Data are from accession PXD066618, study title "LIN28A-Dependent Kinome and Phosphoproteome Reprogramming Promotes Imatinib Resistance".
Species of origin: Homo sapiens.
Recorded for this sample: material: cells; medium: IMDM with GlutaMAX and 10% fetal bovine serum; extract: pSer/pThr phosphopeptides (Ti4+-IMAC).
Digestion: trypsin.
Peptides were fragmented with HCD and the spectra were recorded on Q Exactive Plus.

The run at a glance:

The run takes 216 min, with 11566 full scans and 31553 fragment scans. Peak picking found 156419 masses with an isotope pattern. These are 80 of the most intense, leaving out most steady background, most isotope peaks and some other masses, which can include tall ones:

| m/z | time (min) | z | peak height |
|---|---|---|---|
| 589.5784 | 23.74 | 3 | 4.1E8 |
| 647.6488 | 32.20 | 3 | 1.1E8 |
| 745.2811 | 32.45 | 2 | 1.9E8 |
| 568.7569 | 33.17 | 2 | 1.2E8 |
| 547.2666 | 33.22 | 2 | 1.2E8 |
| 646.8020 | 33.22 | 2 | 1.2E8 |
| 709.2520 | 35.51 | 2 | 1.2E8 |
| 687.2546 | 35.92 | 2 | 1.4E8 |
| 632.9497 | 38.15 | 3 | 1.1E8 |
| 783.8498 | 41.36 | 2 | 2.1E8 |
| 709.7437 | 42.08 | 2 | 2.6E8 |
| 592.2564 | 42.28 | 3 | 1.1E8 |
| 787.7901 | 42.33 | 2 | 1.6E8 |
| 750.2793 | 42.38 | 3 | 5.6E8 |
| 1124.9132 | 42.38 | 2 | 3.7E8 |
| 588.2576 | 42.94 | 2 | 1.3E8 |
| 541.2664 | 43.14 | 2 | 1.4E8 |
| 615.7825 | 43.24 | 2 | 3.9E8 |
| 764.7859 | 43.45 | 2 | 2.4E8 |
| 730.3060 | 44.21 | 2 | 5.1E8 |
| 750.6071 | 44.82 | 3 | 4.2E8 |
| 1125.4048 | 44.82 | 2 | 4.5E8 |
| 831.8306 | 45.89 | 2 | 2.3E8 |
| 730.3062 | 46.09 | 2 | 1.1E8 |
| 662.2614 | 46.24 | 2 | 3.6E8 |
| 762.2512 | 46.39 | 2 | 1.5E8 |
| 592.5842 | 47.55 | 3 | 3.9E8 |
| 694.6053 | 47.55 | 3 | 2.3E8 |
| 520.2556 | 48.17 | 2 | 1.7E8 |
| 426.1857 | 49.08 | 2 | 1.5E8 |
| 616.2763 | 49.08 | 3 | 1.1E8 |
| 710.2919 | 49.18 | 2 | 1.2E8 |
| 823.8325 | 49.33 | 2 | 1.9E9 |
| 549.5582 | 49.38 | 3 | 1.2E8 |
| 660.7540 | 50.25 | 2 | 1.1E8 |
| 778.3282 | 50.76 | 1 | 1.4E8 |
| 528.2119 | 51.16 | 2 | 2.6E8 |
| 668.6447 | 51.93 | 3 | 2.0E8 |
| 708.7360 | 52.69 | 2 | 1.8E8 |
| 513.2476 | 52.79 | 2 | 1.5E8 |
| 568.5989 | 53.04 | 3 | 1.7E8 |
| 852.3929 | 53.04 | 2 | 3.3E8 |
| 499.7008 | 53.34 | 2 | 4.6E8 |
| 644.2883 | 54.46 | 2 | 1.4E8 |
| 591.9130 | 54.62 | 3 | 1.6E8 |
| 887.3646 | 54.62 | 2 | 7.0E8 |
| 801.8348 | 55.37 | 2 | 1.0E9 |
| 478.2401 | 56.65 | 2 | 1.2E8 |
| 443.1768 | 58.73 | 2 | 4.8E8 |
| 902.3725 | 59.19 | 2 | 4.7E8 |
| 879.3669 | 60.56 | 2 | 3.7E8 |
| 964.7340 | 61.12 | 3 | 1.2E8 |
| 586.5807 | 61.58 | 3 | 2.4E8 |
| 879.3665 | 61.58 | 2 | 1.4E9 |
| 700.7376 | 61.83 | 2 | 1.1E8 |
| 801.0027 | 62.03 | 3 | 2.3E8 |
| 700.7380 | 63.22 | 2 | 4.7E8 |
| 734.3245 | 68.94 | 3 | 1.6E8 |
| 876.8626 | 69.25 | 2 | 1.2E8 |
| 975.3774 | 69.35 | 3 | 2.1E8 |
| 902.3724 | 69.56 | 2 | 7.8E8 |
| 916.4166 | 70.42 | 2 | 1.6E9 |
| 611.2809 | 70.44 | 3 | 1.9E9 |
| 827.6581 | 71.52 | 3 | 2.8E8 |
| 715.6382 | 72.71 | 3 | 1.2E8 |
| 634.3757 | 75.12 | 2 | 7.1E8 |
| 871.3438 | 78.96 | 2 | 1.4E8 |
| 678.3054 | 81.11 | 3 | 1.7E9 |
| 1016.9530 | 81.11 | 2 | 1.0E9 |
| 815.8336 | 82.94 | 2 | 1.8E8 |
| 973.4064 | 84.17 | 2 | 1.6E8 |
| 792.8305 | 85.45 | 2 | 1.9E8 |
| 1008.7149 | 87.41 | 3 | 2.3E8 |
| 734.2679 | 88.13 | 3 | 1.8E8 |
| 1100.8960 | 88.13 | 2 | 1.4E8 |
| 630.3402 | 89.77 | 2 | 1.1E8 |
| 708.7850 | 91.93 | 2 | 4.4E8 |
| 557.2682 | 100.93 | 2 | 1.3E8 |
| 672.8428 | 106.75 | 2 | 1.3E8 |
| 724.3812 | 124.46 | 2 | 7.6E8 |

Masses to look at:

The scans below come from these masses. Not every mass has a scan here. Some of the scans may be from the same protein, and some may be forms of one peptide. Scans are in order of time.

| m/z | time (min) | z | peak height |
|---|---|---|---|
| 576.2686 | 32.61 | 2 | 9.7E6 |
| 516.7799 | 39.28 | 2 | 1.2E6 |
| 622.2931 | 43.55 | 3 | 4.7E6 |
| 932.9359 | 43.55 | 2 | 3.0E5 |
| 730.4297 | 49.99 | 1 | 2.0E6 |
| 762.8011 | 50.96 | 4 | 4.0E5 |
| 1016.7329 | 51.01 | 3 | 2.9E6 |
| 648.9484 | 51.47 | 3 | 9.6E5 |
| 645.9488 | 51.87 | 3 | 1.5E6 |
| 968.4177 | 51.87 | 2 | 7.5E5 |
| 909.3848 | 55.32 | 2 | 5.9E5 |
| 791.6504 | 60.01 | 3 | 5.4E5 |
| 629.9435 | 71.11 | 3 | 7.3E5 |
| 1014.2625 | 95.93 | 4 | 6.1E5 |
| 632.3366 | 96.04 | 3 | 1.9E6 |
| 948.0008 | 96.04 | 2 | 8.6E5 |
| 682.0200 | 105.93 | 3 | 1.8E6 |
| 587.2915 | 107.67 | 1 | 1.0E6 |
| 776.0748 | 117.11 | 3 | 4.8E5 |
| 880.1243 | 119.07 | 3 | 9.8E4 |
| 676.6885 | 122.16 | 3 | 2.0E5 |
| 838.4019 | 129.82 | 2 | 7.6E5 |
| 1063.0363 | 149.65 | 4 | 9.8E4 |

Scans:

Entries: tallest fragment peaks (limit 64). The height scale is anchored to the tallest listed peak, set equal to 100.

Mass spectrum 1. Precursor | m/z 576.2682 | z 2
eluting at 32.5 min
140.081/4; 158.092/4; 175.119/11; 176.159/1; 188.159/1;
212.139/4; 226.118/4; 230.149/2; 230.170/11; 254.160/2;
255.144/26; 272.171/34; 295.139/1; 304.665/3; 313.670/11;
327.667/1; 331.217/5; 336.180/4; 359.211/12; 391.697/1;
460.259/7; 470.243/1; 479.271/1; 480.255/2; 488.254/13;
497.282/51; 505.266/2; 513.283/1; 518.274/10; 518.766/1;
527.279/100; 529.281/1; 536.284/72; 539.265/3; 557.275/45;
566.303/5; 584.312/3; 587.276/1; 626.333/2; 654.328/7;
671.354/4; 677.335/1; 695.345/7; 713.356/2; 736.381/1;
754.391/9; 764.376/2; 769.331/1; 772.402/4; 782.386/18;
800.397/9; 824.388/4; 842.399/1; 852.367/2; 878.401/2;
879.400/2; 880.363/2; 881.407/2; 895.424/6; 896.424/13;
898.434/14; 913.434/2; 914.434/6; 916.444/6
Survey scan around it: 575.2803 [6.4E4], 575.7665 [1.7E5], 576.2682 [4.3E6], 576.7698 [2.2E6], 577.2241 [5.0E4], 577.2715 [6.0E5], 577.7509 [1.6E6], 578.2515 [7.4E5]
Sequences that fit:
#1 [+229.1629]-EES[+79.9663]PQPR (confidence 0.99)
Protein: Protein CUSTOS (CUSTOS, Q96C57)
Fragment annotation: y1-NH3 158.092, y1 175.119, int PQ 226.118, tag ion 230.170, y2-H2O 254.160, y2-NH3 255.144, y2 272.171, a1 331.217, b1 359.211, a2 460.259, b2-H2O 470.243, y4-H2O 479.271, y4-NH3 480.255, b2 488.254, y4 497.282, precursor-H3PO4++ 527.279, b3-H3PO4 557.275, y5-H3PO4 566.303, b4-H3PO4 654.328, y6-H3PO4 695.345, b5-H3PO4 782.386, a5 852.367, b5 880.363

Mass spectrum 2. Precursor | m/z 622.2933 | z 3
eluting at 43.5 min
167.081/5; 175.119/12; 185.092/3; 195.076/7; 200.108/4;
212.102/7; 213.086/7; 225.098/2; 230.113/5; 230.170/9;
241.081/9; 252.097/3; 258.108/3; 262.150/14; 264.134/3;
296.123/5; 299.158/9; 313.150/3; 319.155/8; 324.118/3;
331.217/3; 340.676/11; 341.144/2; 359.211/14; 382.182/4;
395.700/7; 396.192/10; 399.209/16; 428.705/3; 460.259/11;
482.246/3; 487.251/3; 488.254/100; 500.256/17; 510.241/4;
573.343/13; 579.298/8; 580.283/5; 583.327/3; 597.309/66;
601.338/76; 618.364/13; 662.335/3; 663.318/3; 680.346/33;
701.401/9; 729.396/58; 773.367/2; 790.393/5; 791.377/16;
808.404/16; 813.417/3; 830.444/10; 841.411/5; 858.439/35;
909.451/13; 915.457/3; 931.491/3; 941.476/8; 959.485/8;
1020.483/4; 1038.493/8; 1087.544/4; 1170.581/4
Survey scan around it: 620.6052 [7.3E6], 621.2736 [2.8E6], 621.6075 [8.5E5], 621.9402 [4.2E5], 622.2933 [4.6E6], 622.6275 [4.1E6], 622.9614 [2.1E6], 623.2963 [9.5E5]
Sequences that fit:
#1 [+229.1629]-EEIQETQT[+79.9663]PTHSR (confidence 0.99)
Protein: MKI67 FHA domain-interacting nucleolar phosphoprotein (NIFK, Q9BYG3)
Fragment annotation: y1 175.119, y3++ 200.108, int TQ-H2O 212.102, int HS 225.098, int TQ 230.113, tag ion 230.170, int QE 258.108, y2 262.150, y5++ 299.158, a1 331.217, y6-H3PO4++ 340.676, b1 359.211, y3-NH3 382.182, y3 399.209, a2 460.259, y4-H2O 482.246, b2 488.254, y4 500.256, a3 573.343, y5-H2O 579.298, y5-NH3 580.283, b3-H2O 583.327, y5 597.309, b3 601.338, y6-H3PO4 680.346, a4 701.401, b4 729.396, y7-H3PO4 808.404, a5 830.444, b5-NH3 841.411, b5 858.439, y8-H3PO4 909.451, a6 931.491, b6-H2O 941.476, b6 959.485, y9-H3PO4 1038.493, b7 1087.544, b8-H3PO4 1170.581

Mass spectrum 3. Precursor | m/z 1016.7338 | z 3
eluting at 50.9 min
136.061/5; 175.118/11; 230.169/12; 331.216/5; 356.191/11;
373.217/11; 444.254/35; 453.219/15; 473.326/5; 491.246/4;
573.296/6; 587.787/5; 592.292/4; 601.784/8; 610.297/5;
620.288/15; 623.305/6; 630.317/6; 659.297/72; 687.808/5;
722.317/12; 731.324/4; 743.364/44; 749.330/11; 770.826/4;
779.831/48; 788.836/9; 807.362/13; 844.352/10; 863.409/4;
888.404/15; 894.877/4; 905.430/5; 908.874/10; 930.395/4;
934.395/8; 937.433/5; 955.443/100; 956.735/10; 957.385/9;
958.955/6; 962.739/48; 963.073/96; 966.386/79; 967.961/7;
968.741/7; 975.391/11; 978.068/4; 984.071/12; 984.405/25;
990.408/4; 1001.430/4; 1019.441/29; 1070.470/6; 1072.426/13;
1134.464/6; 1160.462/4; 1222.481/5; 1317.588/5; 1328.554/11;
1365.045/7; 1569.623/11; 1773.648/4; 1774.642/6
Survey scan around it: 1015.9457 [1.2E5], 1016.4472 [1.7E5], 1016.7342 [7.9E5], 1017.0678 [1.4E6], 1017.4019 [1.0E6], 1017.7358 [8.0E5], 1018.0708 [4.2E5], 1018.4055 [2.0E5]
Sequences that fit:
#1 [+229.1629]-TC[+57.0215]EERPAEDGS[+79.9663]DEEDPDSM[+15.9949]EAPTR (confidence 0.99)
Protein: WD repeat-containing protein 55 (WDR55, Q9H6Y2)
Fragment annotation: y1 175.118, tag ion 230.169, b1 331.216, y3-NH3 356.191, y3 373.217, y4 444.254, b5++ 453.219, b2 491.246, y5 573.296, a3 592.292, b8++ 601.784, b3 620.288, b9++ 659.297, b10++ 687.808, b11-H3PO4++ 722.317, b4-H2O 731.324, y7-CH4SO 743.364, b4 749.330, b12-H3PO4++ 779.831, y7 807.362, b13-H3PO4++ 844.352, b5-NH3 888.404, b5 905.430, b14-H3PO4++ 908.874, y9-CH4SO 955.443, b15-H3PO4++ 966.386, precursor-H3PO4+++ 984.071, precursor-H3PO4+++ M+1 984.405, y9-H2O 1001.430, y9 1019.441, y10-CH4SO 1070.470, b17-H3PO4++ 1072.426, y10 1134.464, b9 1317.588, y12-CH4SO 1328.554

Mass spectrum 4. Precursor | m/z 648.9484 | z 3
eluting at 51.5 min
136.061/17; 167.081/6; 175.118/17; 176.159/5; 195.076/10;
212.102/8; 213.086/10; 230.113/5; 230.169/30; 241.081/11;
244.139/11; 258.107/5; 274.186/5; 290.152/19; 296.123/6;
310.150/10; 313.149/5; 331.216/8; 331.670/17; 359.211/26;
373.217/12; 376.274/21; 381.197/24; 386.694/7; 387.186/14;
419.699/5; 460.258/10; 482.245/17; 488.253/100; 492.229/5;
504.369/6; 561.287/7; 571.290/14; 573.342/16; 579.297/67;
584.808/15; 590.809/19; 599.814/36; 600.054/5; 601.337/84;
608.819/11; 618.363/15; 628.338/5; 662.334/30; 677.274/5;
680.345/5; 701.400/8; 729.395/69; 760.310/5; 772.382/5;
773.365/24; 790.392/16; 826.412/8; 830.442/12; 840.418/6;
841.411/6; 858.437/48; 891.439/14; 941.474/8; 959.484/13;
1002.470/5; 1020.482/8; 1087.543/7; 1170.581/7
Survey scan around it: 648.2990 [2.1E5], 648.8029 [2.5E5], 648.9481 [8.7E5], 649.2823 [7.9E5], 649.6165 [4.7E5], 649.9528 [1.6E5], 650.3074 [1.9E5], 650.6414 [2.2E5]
Compared with scan 2, the neutral mass is about 79.97 Da heavier. Shared peaks include that scan's b1, b2, b3, b4, b5, b6, b7 and y1. Shifted by that mass: that scan's y5 to 677.274.
Sequences that fit:
#1 [+229.1629]-EEIQETQT[+79.9663]PTHS[+79.9663]R (confidence 0.98)
Protein: MKI67 FHA domain-interacting nucleolar phosphoprotein (NIFK, Q9BYG3)
Fragment annotation: y1 175.118, int TQ-H2O 212.102, int TQ 230.113, tag ion 230.169, y2-H3PO4 244.139, int QE 258.107, y5-H3PO4++ 290.152, a1 331.216, b1 359.211, y3-H3PO4 381.197, a2 460.258, y4-H3PO4 482.245, b2 488.253, a3 573.342, y5-H3PO4 579.297, b3 601.337, y5 677.274, a4 701.400, b4 729.395, y6-H3PO4 760.310, a5 830.442, b5-NH3 841.411, b5 858.437, b6-H2O 941.474, b6 959.484, b7 1087.543, b8-H3PO4 1170.581

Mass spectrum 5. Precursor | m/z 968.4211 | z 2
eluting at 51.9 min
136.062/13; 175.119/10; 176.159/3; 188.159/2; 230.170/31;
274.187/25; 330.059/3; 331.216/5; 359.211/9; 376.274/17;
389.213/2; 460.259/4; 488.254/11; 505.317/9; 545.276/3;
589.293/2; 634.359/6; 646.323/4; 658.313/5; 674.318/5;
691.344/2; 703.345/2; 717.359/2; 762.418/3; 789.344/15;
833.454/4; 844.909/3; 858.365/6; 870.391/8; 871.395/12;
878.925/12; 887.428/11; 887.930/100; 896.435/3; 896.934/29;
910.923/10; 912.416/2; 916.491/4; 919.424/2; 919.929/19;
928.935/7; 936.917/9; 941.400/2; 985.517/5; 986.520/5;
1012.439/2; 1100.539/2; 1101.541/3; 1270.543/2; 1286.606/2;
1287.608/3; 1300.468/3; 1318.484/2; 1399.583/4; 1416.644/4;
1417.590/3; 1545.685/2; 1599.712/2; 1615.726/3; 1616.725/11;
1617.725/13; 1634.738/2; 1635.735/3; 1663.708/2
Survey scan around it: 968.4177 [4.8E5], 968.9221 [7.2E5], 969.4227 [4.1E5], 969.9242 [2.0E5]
Sequences that fit:
#1 [+229.1629]-EEGEDS[+79.9663]M[+15.9949]AQEEK[+229.1629] (confidence 0.99)
Protein: WD repeat-containing protein 55 (WDR55, Q9H6Y2)
Fragment annotation: tag ion 230.170, a1 331.216, b1 359.211, y1 376.274, a2 460.259, b2 488.254, y2 505.317, b3 545.276, y3 634.359, a4 646.323, b4 674.318, y4 762.418, b5 789.344, y5 833.454, b6-H3PO4 858.365, y6-CH4SO 916.491, precursor-H3PO4++ 919.424

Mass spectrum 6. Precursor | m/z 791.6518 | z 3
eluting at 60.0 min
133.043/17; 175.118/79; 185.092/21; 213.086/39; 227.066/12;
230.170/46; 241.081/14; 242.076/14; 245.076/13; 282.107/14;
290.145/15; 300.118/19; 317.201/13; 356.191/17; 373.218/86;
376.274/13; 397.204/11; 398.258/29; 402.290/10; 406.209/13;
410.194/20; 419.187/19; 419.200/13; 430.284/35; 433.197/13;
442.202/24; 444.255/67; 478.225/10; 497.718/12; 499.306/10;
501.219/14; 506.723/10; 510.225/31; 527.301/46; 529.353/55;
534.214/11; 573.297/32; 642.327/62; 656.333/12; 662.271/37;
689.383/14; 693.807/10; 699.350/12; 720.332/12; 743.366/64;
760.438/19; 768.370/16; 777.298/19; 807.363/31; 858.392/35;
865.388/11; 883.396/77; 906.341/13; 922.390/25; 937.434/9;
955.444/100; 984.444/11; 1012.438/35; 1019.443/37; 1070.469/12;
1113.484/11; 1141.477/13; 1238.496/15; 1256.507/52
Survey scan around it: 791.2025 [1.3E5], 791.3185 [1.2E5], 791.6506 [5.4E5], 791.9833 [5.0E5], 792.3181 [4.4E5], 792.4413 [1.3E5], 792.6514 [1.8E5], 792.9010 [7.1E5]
Relative to scan 3, this peptide measures about 675.25 Da lighter. The peaks in common include scan 3's y1, y3, y4, y5, y7 and y9. Moved by the same mass: scan 3's b9 to 642.327 (b4 here).
Sequences that fit:
#1 [+229.1629]-PAEDGS[+79.9663]DEEDPDSM[+15.9949]EAPTR (confidence 0.90)
Protein: WD repeat-containing protein 55 (WDR55, Q9H6Y2)
Fragment annotation: y1 175.118, int DP-CO 185.092, int DP 213.086, int ED-H2O 227.066, tag ion 230.170, int ED 245.076, int PDS-H2O 282.107, int PDS 300.118, y3-NH3 356.191, y3 373.218, b2 398.258, y4 444.255, y9-CH4SO++ 478.225, a3 499.306, y9-H2O++ 501.219, y9++ 510.225, b3 527.301, y5 573.297, b4 642.327, y6-CH4SO 656.333, b5 699.350, y6 720.332, y7-CH4SO 743.366, b6-H3PO4 768.370, y7 807.363, y8-CH4SO 858.392, b7-H3PO4 883.396, y8 922.390, y9-CH4SO 955.444, b8-H3PO4 1012.438, y9 1019.443, y10-CH4SO 1070.469, b9-H3PO4 1141.477, b10-H3PO4 1256.507

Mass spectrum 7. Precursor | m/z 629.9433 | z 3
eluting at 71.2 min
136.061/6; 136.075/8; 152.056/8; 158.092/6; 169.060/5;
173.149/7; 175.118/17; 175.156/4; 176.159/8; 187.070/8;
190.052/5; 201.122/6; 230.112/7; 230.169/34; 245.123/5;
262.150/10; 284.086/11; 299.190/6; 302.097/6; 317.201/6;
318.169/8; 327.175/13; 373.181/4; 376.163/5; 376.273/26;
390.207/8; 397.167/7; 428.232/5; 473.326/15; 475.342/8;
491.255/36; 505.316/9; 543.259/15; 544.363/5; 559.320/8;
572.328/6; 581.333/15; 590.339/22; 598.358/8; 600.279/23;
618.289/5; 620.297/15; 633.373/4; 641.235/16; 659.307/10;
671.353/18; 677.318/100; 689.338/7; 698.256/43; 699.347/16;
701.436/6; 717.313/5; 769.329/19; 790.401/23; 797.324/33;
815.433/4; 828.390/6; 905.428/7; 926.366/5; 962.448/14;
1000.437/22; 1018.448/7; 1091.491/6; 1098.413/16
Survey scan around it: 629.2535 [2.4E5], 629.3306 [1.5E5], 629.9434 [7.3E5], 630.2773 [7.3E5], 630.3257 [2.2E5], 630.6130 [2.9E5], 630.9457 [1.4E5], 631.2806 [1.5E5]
Sequences that fit:
#1 [+229.1629]-S[+79.9663]EDGVEGDLGETQSR (confidence 0.99)
Protein: Neuroblast differentiation-associated protein AHNAK (AHNAK, Q09666)
Fragment annotation: y1-NH3 158.092, int EG-H2O 169.060, y1 175.118, int EG 187.070, int TQ 230.112, tag ion 230.169, y2-NH3 245.123, y2 262.150, int EDG-H2O 284.086, int EDG 302.097, y3-NH3 373.181, y3 390.207, b1 397.167, b2-H3PO4 428.232, y4 491.255, b3-H3PO4 543.259, b4-H3PO4 600.279, y5 620.297, b3 641.235, y6-H2O 659.307, y6 677.318, b4 698.256, b5-H3PO4 699.347, a5 769.329, y7 790.401, b5 797.324, b6-H3PO4 828.390, y8 905.428, b6 926.366, y9 962.448, b8-H3PO4 1000.437, y10 1091.491, b8 1098.413

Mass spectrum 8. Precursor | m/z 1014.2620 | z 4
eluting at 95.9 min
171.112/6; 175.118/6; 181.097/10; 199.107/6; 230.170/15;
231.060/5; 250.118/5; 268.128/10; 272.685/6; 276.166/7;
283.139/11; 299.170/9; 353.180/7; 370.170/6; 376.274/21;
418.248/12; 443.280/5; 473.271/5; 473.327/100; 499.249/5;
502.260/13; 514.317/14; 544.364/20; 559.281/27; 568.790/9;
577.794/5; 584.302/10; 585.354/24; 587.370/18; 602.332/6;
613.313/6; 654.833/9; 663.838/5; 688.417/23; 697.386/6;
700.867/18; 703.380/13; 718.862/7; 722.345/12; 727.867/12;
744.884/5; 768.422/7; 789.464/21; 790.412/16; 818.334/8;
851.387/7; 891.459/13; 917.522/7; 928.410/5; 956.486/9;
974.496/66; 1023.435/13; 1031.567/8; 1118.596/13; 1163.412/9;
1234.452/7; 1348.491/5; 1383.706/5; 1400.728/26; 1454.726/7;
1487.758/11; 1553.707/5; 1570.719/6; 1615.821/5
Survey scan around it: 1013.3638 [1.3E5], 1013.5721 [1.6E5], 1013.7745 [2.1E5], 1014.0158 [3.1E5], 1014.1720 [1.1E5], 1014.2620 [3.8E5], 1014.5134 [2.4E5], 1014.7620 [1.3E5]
Sequences that fit:
#1 [+229.1629]-STPSTSTT[+79.9663]PTATQPTSLGQLAVQSPGQSNQTTNPK[+229.1629] with an M+2 precursor (confidence 0.75)
#2 [+229.1629]-STPSTSTTPTAT[+79.9663]QPTSLGQLAVQSPGQSNQTTNPK[+229.1629] with an M+2 precursor (confidence 0.10)
#3 [+229.1629]-STPSTSTTPT[+79.9663]ATQPTSLGQLAVQSPGQSNQTTNPK[+229.1629] with an M+2 precursor (confidence 0.05)
The doubt is over which residue is modified.
Protein: Pogo transposable element with ZNF domain (POGZ, Q7Z3K3)
Fragment annotation, assuming the first: int LG 171.112, int TP-H2O 181.097, int TP 199.107, tag ion 230.170, int PGQ 283.139, int LGQ 299.170, int QSPG 370.170, y1 376.274, b2 418.248, y2 473.327, int PTATQ 499.249, int PTSLGQ 584.302, y3 587.370, b4 602.332, y4 688.417, y11++ 700.867, b5 703.380, y5 789.464, b6 790.412, b7 891.459, y6 917.522, b8-H3PO4 974.496, y7 1031.567, y8 1118.596, y11-NH3 1383.706, y11 1400.728, y12 1487.758, b13 1570.719, y13 1615.821

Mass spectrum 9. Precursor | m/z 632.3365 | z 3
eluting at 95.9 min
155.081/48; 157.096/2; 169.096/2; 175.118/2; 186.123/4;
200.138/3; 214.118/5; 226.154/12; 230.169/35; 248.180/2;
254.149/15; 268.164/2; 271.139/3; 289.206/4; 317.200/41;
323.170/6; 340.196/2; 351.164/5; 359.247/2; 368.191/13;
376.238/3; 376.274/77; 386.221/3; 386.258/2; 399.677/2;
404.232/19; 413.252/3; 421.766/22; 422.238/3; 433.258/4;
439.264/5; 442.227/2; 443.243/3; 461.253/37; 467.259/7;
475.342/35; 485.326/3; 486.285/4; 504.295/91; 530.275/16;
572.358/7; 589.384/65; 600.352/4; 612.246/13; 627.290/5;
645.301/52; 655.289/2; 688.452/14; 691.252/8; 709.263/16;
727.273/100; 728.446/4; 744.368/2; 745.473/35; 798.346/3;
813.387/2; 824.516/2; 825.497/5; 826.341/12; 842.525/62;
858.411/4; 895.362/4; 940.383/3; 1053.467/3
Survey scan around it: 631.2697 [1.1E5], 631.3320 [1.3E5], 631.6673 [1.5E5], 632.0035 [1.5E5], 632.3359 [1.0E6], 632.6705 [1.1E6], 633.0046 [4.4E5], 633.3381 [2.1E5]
Sequences that fit:
#1 [+229.1629]-SSGC[+47.9847]DVNLPGVNVK[+229.1629] (confidence 0.90)
Protein: Neuroblast differentiation-associated protein AHNAK (AHNAK, Q09666)
Fragment annotation: int PG 155.081, int GV 157.096, int VN-CO 186.123, int VN 214.118, tag ion 230.169, int PGV 254.149, int LPG 268.164, int GVN 271.139, a1 289.206, b1 317.200, y1-NH3 359.247, int PGVN 368.191, a2 376.238, y1 376.274, b2-H2O 386.221, b2 404.232, y6-NH3++ 413.252, y6++ 421.766, a3 433.258, int DVNL 442.227, b3-H2O 443.243, b3 461.253, int PGVNV 467.259, y2 475.342, y3-NH3 572.358, y3 589.384, b4 612.246, y4 688.452, b5-H2O 709.263, b5 727.273, y5-NH3 728.446, y5 745.473, a6 798.346, y6-NH3 825.497, b6 826.341, y6 842.525, b7 940.383, b8 1053.467

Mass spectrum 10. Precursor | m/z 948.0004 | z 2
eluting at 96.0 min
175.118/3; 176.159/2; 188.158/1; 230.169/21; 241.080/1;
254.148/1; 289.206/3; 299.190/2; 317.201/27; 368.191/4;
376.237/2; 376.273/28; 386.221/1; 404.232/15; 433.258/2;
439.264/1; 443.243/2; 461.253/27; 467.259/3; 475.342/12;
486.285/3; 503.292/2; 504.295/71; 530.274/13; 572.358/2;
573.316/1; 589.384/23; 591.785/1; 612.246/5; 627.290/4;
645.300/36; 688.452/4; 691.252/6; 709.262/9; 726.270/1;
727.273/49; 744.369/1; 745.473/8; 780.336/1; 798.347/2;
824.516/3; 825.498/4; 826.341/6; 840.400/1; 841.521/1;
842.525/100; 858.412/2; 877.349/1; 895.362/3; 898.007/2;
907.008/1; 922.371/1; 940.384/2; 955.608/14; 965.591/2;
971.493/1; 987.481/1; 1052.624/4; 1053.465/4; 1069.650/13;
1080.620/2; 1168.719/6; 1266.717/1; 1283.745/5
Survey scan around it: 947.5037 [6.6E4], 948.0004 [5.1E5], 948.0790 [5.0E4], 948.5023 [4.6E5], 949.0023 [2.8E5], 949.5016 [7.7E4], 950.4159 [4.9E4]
Same neutral mass as scan 9, in a different charge state and at about the same time. The peaks in common include scan 9's b7, b8, y1, y2, y3, y4, y5 and y6.
Sequences that fit:
#1 [+229.1629]-SSGC[+47.9847]DVNLPGVNVK[+229.1629] (confidence 0.90)
Protein: Neuroblast differentiation-associated protein AHNAK (AHNAK, Q09666)
Fragment annotation: tag ion 230.169, int PGV 254.148, a1 289.206, b1 317.201, int PGVN 368.191, a2 376.237, y1 376.273, b2-H2O 386.221, b2 404.232, a3 433.258, b3-H2O 443.243, b3 461.253, int PGVNV 467.259, y2 475.342, y3-NH3 572.358, y3 589.384, b4 612.246, y4 688.452, b5-H2O 709.262, b5 727.273, y5 745.473, a6 798.347, y6-NH3 825.498, b6 826.341, y6 842.525, b7-H2O 922.371, b7 940.384, y7 955.608, y8-NH3 1052.624, b8 1053.465, y8 1069.650, y9 1168.719, y10-NH3 1266.717, y10 1283.745

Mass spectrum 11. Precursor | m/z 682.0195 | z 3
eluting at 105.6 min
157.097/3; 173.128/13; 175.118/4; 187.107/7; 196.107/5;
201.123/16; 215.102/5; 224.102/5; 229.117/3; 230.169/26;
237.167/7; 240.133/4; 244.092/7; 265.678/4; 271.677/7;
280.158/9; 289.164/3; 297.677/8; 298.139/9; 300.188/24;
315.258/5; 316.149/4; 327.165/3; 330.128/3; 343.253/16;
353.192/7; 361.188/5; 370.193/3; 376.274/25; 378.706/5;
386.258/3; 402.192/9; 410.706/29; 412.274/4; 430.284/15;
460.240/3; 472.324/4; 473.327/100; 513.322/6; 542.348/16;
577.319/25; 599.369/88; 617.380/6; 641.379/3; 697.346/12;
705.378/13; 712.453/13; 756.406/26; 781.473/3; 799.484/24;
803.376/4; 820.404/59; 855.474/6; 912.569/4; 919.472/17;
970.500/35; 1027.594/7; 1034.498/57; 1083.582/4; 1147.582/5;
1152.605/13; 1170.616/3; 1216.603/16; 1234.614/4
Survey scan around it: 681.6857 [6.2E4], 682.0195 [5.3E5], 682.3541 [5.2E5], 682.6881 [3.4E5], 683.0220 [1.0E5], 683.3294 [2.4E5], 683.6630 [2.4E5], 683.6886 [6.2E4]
Sequences that fit:
#1 [+229.1629]-ISM[+15.9949]QDVDLSLGS[+79.9663]PK[+229.1629] (confidence 0.99)
Protein: Neuroblast differentiation-associated protein AHNAK (AHNAK, Q09666)
Fragment annotation: int LS-CO 173.128, int DV-CO 187.107, int LS 201.123, int DV 215.102, int DL 229.117, tag ion 230.169, y2++ 237.167, int QD 244.092, y3-H3PO4++ 271.677, int DLS-H2O 298.139, y4-H3PO4++ 300.188, a1 315.258, int DLS 316.149, int DVD 330.128, b1 343.253, y1 376.274, b2-H2O 412.274, b2 430.284, y2 473.327, b3-CH4SO 513.322, y3-H3PO4 542.348, b3 577.319, y4-H3PO4 599.369, b4-CH4SO 641.379, y4 697.346, b4 705.378, y5-H3PO4 712.453, b5-CH4SO 756.406, y6-H3PO4 799.484, b5-NH3 803.376, b5 820.404, b6-CH4SO 855.474, y7-H3PO4 912.569, b6 919.472, b7-CH4SO 970.500, y8-H3PO4 1027.594, b7 1034.498, b8-CH4SO 1083.582, b8 1147.582, b9-CH4SO 1170.616, b9-H2O 1216.603, b9 1234.614

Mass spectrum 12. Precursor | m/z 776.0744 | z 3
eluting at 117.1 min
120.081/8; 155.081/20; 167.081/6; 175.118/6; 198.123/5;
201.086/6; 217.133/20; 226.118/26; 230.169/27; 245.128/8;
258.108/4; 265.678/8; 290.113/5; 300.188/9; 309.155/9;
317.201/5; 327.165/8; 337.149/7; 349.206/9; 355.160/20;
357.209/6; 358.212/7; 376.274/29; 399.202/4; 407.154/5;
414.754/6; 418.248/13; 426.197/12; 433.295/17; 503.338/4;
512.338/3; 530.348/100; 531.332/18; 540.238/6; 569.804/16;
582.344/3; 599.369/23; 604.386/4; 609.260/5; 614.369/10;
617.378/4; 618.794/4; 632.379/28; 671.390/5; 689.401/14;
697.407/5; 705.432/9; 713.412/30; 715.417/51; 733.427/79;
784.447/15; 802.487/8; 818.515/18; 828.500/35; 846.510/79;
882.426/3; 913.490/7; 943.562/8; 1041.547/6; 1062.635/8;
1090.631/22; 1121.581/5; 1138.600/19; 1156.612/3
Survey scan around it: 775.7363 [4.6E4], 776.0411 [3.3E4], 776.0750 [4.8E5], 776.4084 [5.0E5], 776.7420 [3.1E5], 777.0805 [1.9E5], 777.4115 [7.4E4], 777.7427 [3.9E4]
Sequences that fit:
#1 [+229.1629]-STLTTLPFPGAEANS[+79.9663]PGK[+229.1629] (confidence 0.99)
Protein: Macrophage immunometabolism regulator (MACIR, Q96GV9)
Fragment annotation: immonium F 120.081, int PG 155.081, int AE 201.086, int PF-CO 217.133, int PGA 226.118, tag ion 230.169, int PF 245.128, int GAE 258.108, y3++ 265.678, y4-H3PO4++ 300.188, b1 317.201, int PGAE 355.160, y5-H3PO4++ 357.209, int LPF 358.212, y1 376.274, int PFPG 399.202, b2 418.248, int PGAEA 426.197, y2 433.295, a3 503.338, y3-H2O 512.338, y3 530.348, b3 531.332, int PGAEAN 540.238, y10-H3PO4++ 569.804, y4-H3PO4 599.369, a4 604.386, b4-H2O 614.369, y10++ 618.794, b4 632.379, a5 705.432, y5-H3PO4 713.412, b5-H2O 715.417, b5 733.427, y6-H3PO4 784.447, a6 818.515, b6-H2O 828.500, b6 846.510, y6 882.426, y7-H3PO4 913.490, b7 943.562, y9-H3PO4 1041.547, a8 1062.635, b8 1090.631, y10-H3PO4 1138.600

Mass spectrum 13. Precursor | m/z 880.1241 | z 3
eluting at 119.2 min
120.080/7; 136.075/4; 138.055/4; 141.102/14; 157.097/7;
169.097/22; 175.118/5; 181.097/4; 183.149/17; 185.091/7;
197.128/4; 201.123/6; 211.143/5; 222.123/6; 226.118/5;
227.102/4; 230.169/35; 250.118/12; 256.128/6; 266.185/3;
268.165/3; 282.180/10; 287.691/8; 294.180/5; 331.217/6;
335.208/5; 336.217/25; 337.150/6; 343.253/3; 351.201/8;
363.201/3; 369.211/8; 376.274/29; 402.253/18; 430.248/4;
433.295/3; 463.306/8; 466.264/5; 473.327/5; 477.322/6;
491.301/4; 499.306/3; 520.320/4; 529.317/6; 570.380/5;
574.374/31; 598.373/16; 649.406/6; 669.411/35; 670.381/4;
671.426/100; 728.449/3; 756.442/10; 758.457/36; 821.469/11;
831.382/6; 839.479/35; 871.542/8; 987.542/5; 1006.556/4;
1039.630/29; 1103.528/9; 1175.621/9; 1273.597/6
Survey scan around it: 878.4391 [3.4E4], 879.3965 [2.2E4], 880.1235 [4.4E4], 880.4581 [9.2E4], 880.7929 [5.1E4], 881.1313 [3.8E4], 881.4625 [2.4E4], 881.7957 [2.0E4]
Sequences that fit:
#1 [+229.1629]-TAPVAST[+79.9663]PSST[+79.9663]PIPALSPPTK[+229.1629] (confidence 0.50)
#2 [+229.1629]-TAPVAST[+79.9663]PS[+79.9663]STPIPALSPPTK[+229.1629] (confidence 0.35)
#3 [+229.1629]-TAPVAST[+79.9663]PSS[+79.9663]TPIPALSPPTK[+229.1629] (confidence 0.10)
The doubt is over which residue is modified.
Protein: Pogo transposable element with ZNF domain (POGZ, Q7Z3K3)
Fragment annotation, assuming the first: int AP-CO 141.102, int PS-CO 157.097, int AP 169.097, int PI-CO 183.149, int PS 185.091, int PV 197.128, int LS 201.123, int PI 211.143, tag ion 230.169, int APV 268.165, int IPA 282.180, y3++ 287.691, b1 331.217, y4++ 336.217, int PALS 369.211, y1 376.274, b2 402.253, int PALSP 466.264, y2 477.322, b3 499.306, y8++ 520.320, a4 570.380, y3 574.374, b4 598.373, b5 669.411, y4 671.426, a6 728.449, b6 756.442, y5 758.457, b7-H3PO4 839.479, y6 871.542, y8 1039.630, b9-H2O 1103.528

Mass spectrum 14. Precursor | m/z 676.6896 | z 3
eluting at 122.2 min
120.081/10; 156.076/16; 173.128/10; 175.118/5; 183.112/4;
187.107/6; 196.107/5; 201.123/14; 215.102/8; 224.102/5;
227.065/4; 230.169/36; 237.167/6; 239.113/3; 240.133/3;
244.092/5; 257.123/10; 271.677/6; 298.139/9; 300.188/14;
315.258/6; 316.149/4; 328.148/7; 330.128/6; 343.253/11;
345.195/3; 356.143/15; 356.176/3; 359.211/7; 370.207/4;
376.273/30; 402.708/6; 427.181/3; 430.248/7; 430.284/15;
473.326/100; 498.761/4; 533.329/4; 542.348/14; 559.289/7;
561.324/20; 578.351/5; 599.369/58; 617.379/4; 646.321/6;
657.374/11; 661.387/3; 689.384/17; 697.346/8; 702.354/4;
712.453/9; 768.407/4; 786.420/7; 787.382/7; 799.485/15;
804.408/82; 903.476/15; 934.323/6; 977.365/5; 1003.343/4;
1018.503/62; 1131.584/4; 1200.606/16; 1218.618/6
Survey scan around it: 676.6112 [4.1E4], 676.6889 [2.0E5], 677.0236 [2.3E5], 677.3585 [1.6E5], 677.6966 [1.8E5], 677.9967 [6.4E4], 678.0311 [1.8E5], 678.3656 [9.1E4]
Against scan 11, the neutral mass is about 15.99 Da lighter. The peaks in common include scan 11's b1, b2, y1, y2, y2++ and y4. Shifted by that mass: that scan's b3 to 561.324, b4 to 689.384, b5 to 804.408, b6 to 903.476, b7 to 1018.503.
Sequences that fit:
#1 [+229.1629]-ISMQDVDLSLGS[+79.9663]PK[+229.1629] (confidence 0.99)
Protein: Neuroblast differentiation-associated protein AHNAK (AHNAK, Q09666)
Fragment annotation: int LS-CO 173.128, int LS-H2O 183.112, int DV-CO 187.107, int LS 201.123, int DV 215.102, tag ion 230.169, y2++ 237.167, int QD 244.092, y3-H3PO4++ 271.677, int DLS-H2O 298.139, y4-H3PO4++ 300.188, a1 315.258, int DLS 316.149, int DVD 330.128, b1 343.253, y1 376.273, b2 430.284, y2 473.326, a3 533.329, y3-H3PO4 542.348, b3 561.324, y4-H3PO4 599.369, a4 661.387, b4 689.384, y4 697.346, y5-H3PO4 712.453, b5-NH3 787.382, y6-H3PO4 799.485, b5 804.408, b6 903.476, b7 1018.503, b8 1131.584, b9-H2O 1200.606, b9 1218.618

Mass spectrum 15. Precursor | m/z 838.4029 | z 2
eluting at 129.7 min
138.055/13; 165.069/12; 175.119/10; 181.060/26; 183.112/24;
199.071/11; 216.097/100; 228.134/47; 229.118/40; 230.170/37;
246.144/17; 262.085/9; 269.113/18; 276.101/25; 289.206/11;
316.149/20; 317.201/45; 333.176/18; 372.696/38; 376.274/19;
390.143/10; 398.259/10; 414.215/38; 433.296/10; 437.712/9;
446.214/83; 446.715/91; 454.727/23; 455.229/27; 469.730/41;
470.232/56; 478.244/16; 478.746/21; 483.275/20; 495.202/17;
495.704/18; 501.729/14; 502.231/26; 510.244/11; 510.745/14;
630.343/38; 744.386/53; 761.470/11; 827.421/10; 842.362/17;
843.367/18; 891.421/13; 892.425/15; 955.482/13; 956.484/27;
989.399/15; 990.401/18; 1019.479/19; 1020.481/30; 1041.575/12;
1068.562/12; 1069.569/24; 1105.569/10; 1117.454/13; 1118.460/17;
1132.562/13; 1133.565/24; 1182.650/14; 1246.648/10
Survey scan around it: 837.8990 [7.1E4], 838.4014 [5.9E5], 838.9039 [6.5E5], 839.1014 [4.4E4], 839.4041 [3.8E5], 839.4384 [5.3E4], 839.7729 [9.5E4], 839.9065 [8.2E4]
Sequences that fit:
#1 [+229.1629]-SPS[+79.9663]FNM[+15.9949]QLISQV (confidence 0.99)
Protein: Hyccin 2 (HYCC2, Q8IXS8)
Fragment annotation: y2-H2O 228.134, y2-NH3 229.118, tag ion 230.170, y2 246.144, a1 289.206, y3-NH3 316.149, b1 317.201, y3 333.176, int NM[+15.9949]Q 390.143, b3-H3PO4 483.275, b4-H3PO4 630.343, b5-H3PO4 744.386, b5 842.362, b5 M+1 843.367, b6-H3PO4 891.421, b6 989.399, b6 M+1 990.401, b7-H3PO4 1019.479, b7 1117.454, b7 M+1 1118.460, b8-H3PO4 1132.562

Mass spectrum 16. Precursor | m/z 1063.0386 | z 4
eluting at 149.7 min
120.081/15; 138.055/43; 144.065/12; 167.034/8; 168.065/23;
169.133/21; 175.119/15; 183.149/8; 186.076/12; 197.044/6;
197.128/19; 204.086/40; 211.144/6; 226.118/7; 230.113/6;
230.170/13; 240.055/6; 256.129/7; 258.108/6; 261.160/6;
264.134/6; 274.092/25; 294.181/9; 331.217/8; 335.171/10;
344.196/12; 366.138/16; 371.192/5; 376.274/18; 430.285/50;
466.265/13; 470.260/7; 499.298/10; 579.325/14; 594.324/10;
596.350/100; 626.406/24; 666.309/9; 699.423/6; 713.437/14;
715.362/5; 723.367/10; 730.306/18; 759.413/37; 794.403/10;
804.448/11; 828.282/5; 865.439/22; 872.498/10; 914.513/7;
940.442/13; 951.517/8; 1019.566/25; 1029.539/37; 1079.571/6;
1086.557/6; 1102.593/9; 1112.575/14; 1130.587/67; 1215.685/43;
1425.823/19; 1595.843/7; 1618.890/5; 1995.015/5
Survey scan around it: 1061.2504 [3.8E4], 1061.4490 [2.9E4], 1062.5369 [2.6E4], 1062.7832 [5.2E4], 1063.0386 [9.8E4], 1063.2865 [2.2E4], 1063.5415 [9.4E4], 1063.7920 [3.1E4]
Sequences that fit:
#1 [+229.1629]-TVPVSSNDTPPSALQEAAPLTS[+79.9663]SM[+15.9949]DPLPVFLYPPVQR with an M+2 precursor (confidence 0.35)
#2 [+229.1629]-TVPVSSNDTPPSALQEAAPLTSS[+79.9663]M[+15.9949]DPLPVFLYPPVQR with an M+2 precursor (confidence 0.35)
#3 [+229.1629]-TVPVSSNDTPPSALQEAAPLT[+79.9663]SSM[+15.9949]DPLPVFLYPPVQR with an M+2 precursor (confidence 0.20)
The doubt is over which residue is modified.
Protein: Pogo transposable element with ZNF domain (POGZ, Q7Z3K3)
Fragment annotation, assuming the first: immonium F 120.081, int VP-CO 169.133, y1 175.119, int PL-CO 183.149, int VP 197.128, int PL 211.144, int QE-CO 230.113, tag ion 230.170, int PSA 256.129, int QE 258.108, int FL 261.160, int PPV 294.181, b1 331.217, int PVF 344.196, int LQE 371.192, b2 430.285, int PPSAL 466.265, y4 499.298, y5-NH3 579.325, int PPSALQ 594.324, y5 596.350, b4 626.406, b5 713.437, y6 759.413, y7 872.498, b7 914.513, y8 1019.566, b8 1029.539, a9 1102.593, b9-H2O 1112.575, b9 1130.587, y10 1215.685, y12 1425.823, b14 1595.843, b18 1995.015

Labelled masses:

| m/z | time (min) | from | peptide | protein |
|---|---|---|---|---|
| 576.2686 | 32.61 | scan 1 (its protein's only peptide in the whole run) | [+229.1629]-EES[+79.9663]PQPR | CUSTOS (rests on one peptide) |
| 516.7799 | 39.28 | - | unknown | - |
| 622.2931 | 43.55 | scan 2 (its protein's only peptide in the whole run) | [+229.1629]-EEIQETQT[+79.9663]PTHSR | NIFK (rests on one peptide) |
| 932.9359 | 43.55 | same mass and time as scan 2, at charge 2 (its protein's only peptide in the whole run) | [+229.1629]-EEIQETQT[+79.9663]PTHSR | NIFK (rests on one peptide) |
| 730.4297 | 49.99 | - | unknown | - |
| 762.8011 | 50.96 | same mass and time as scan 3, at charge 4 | [+229.1629]-TC[+57.0215]EERPAEDGS[+79.9663]DEEDPDSM[+15.9949]EAPTR | WDR55 |
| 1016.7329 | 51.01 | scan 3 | [+229.1629]-TC[+57.0215]EERPAEDGS[+79.9663]DEEDPDSM[+15.9949]EAPTR | WDR55 |
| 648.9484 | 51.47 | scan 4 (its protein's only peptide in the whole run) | [+229.1629]-EEIQETQT[+79.9663]PTHS[+79.9663]R | NIFK (rests on one peptide) |
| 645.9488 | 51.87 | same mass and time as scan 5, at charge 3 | [+229.1629]-EEGEDS[+79.9663]M[+15.9949]AQEEK[+229.1629] | WDR55 |
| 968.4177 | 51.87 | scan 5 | [+229.1629]-EEGEDS[+79.9663]M[+15.9949]AQEEK[+229.1629] | WDR55 |
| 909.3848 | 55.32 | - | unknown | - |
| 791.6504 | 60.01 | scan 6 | [+229.1629]-PAEDGS[+79.9663]DEEDPDSM[+15.9949]EAPTR | WDR55 |
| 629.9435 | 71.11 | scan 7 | [+229.1629]-S[+79.9663]EDGVEGDLGETQSR | AHNAK |
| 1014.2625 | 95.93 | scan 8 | [+229.1629]-STPSTSTT[+79.9663]PTATQPTSLGQLAVQSPGQSNQTTNPK[+229.1629] with an M+2 precursor (site uncertain) | POGZ |
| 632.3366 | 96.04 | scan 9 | [+229.1629]-SSGC[+47.9847]DVNLPGVNVK[+229.1629] | AHNAK |
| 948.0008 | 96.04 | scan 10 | [+229.1629]-SSGC[+47.9847]DVNLPGVNVK[+229.1629] | AHNAK |
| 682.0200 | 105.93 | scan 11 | [+229.1629]-ISM[+15.9949]QDVDLSLGS[+79.9663]PK[+229.1629] | AHNAK |
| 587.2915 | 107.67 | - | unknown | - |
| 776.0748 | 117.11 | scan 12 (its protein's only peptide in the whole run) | [+229.1629]-STLTTLPFPGAEANS[+79.9663]PGK[+229.1629] | MACIR (rests on one peptide) |
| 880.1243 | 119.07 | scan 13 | [+229.1629]-TAPVAST[+79.9663]PSST[+79.9663]PIPALSPPTK[+229.1629] (site uncertain) | POGZ |
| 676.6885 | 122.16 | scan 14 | [+229.1629]-ISMQDVDLSLGS[+79.9663]PK[+229.1629] | AHNAK |
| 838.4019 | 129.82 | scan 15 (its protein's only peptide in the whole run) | [+229.1629]-SPS[+79.9663]FNM[+15.9949]QLISQV | HYCC2 (rests on one peptide) |
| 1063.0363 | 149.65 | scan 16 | [+229.1629]-TVPVSSNDTPPSALQEAAPLTS[+79.9663]SM[+15.9949]DPLPVFLYPPVQR with an M+2 precursor (site uncertain) | POGZ |

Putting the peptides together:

- Scans 3, 5 and 6: 3 peptides of WD repeat-containing protein 55 (WDR55, Q9H6Y2). These scans cover residues 4-27 and 364-375 of its 383 residues.
- Scans 7, 9, 10, 11 and 14: 3 peptides of Neuroblast differentiation-associated protein AHNAK (AHNAK, Q09666). These scans cover residues 135-149, 500-513 and 5499-5512 of its 5890 residues.
- Scans 8, 13 and 16: 3 peptides of Pogo transposable element with ZNF domain (POGZ, Q7Z3K3). These scans cover residues 251-285, 429-449 and 699-735 of its 1410 residues.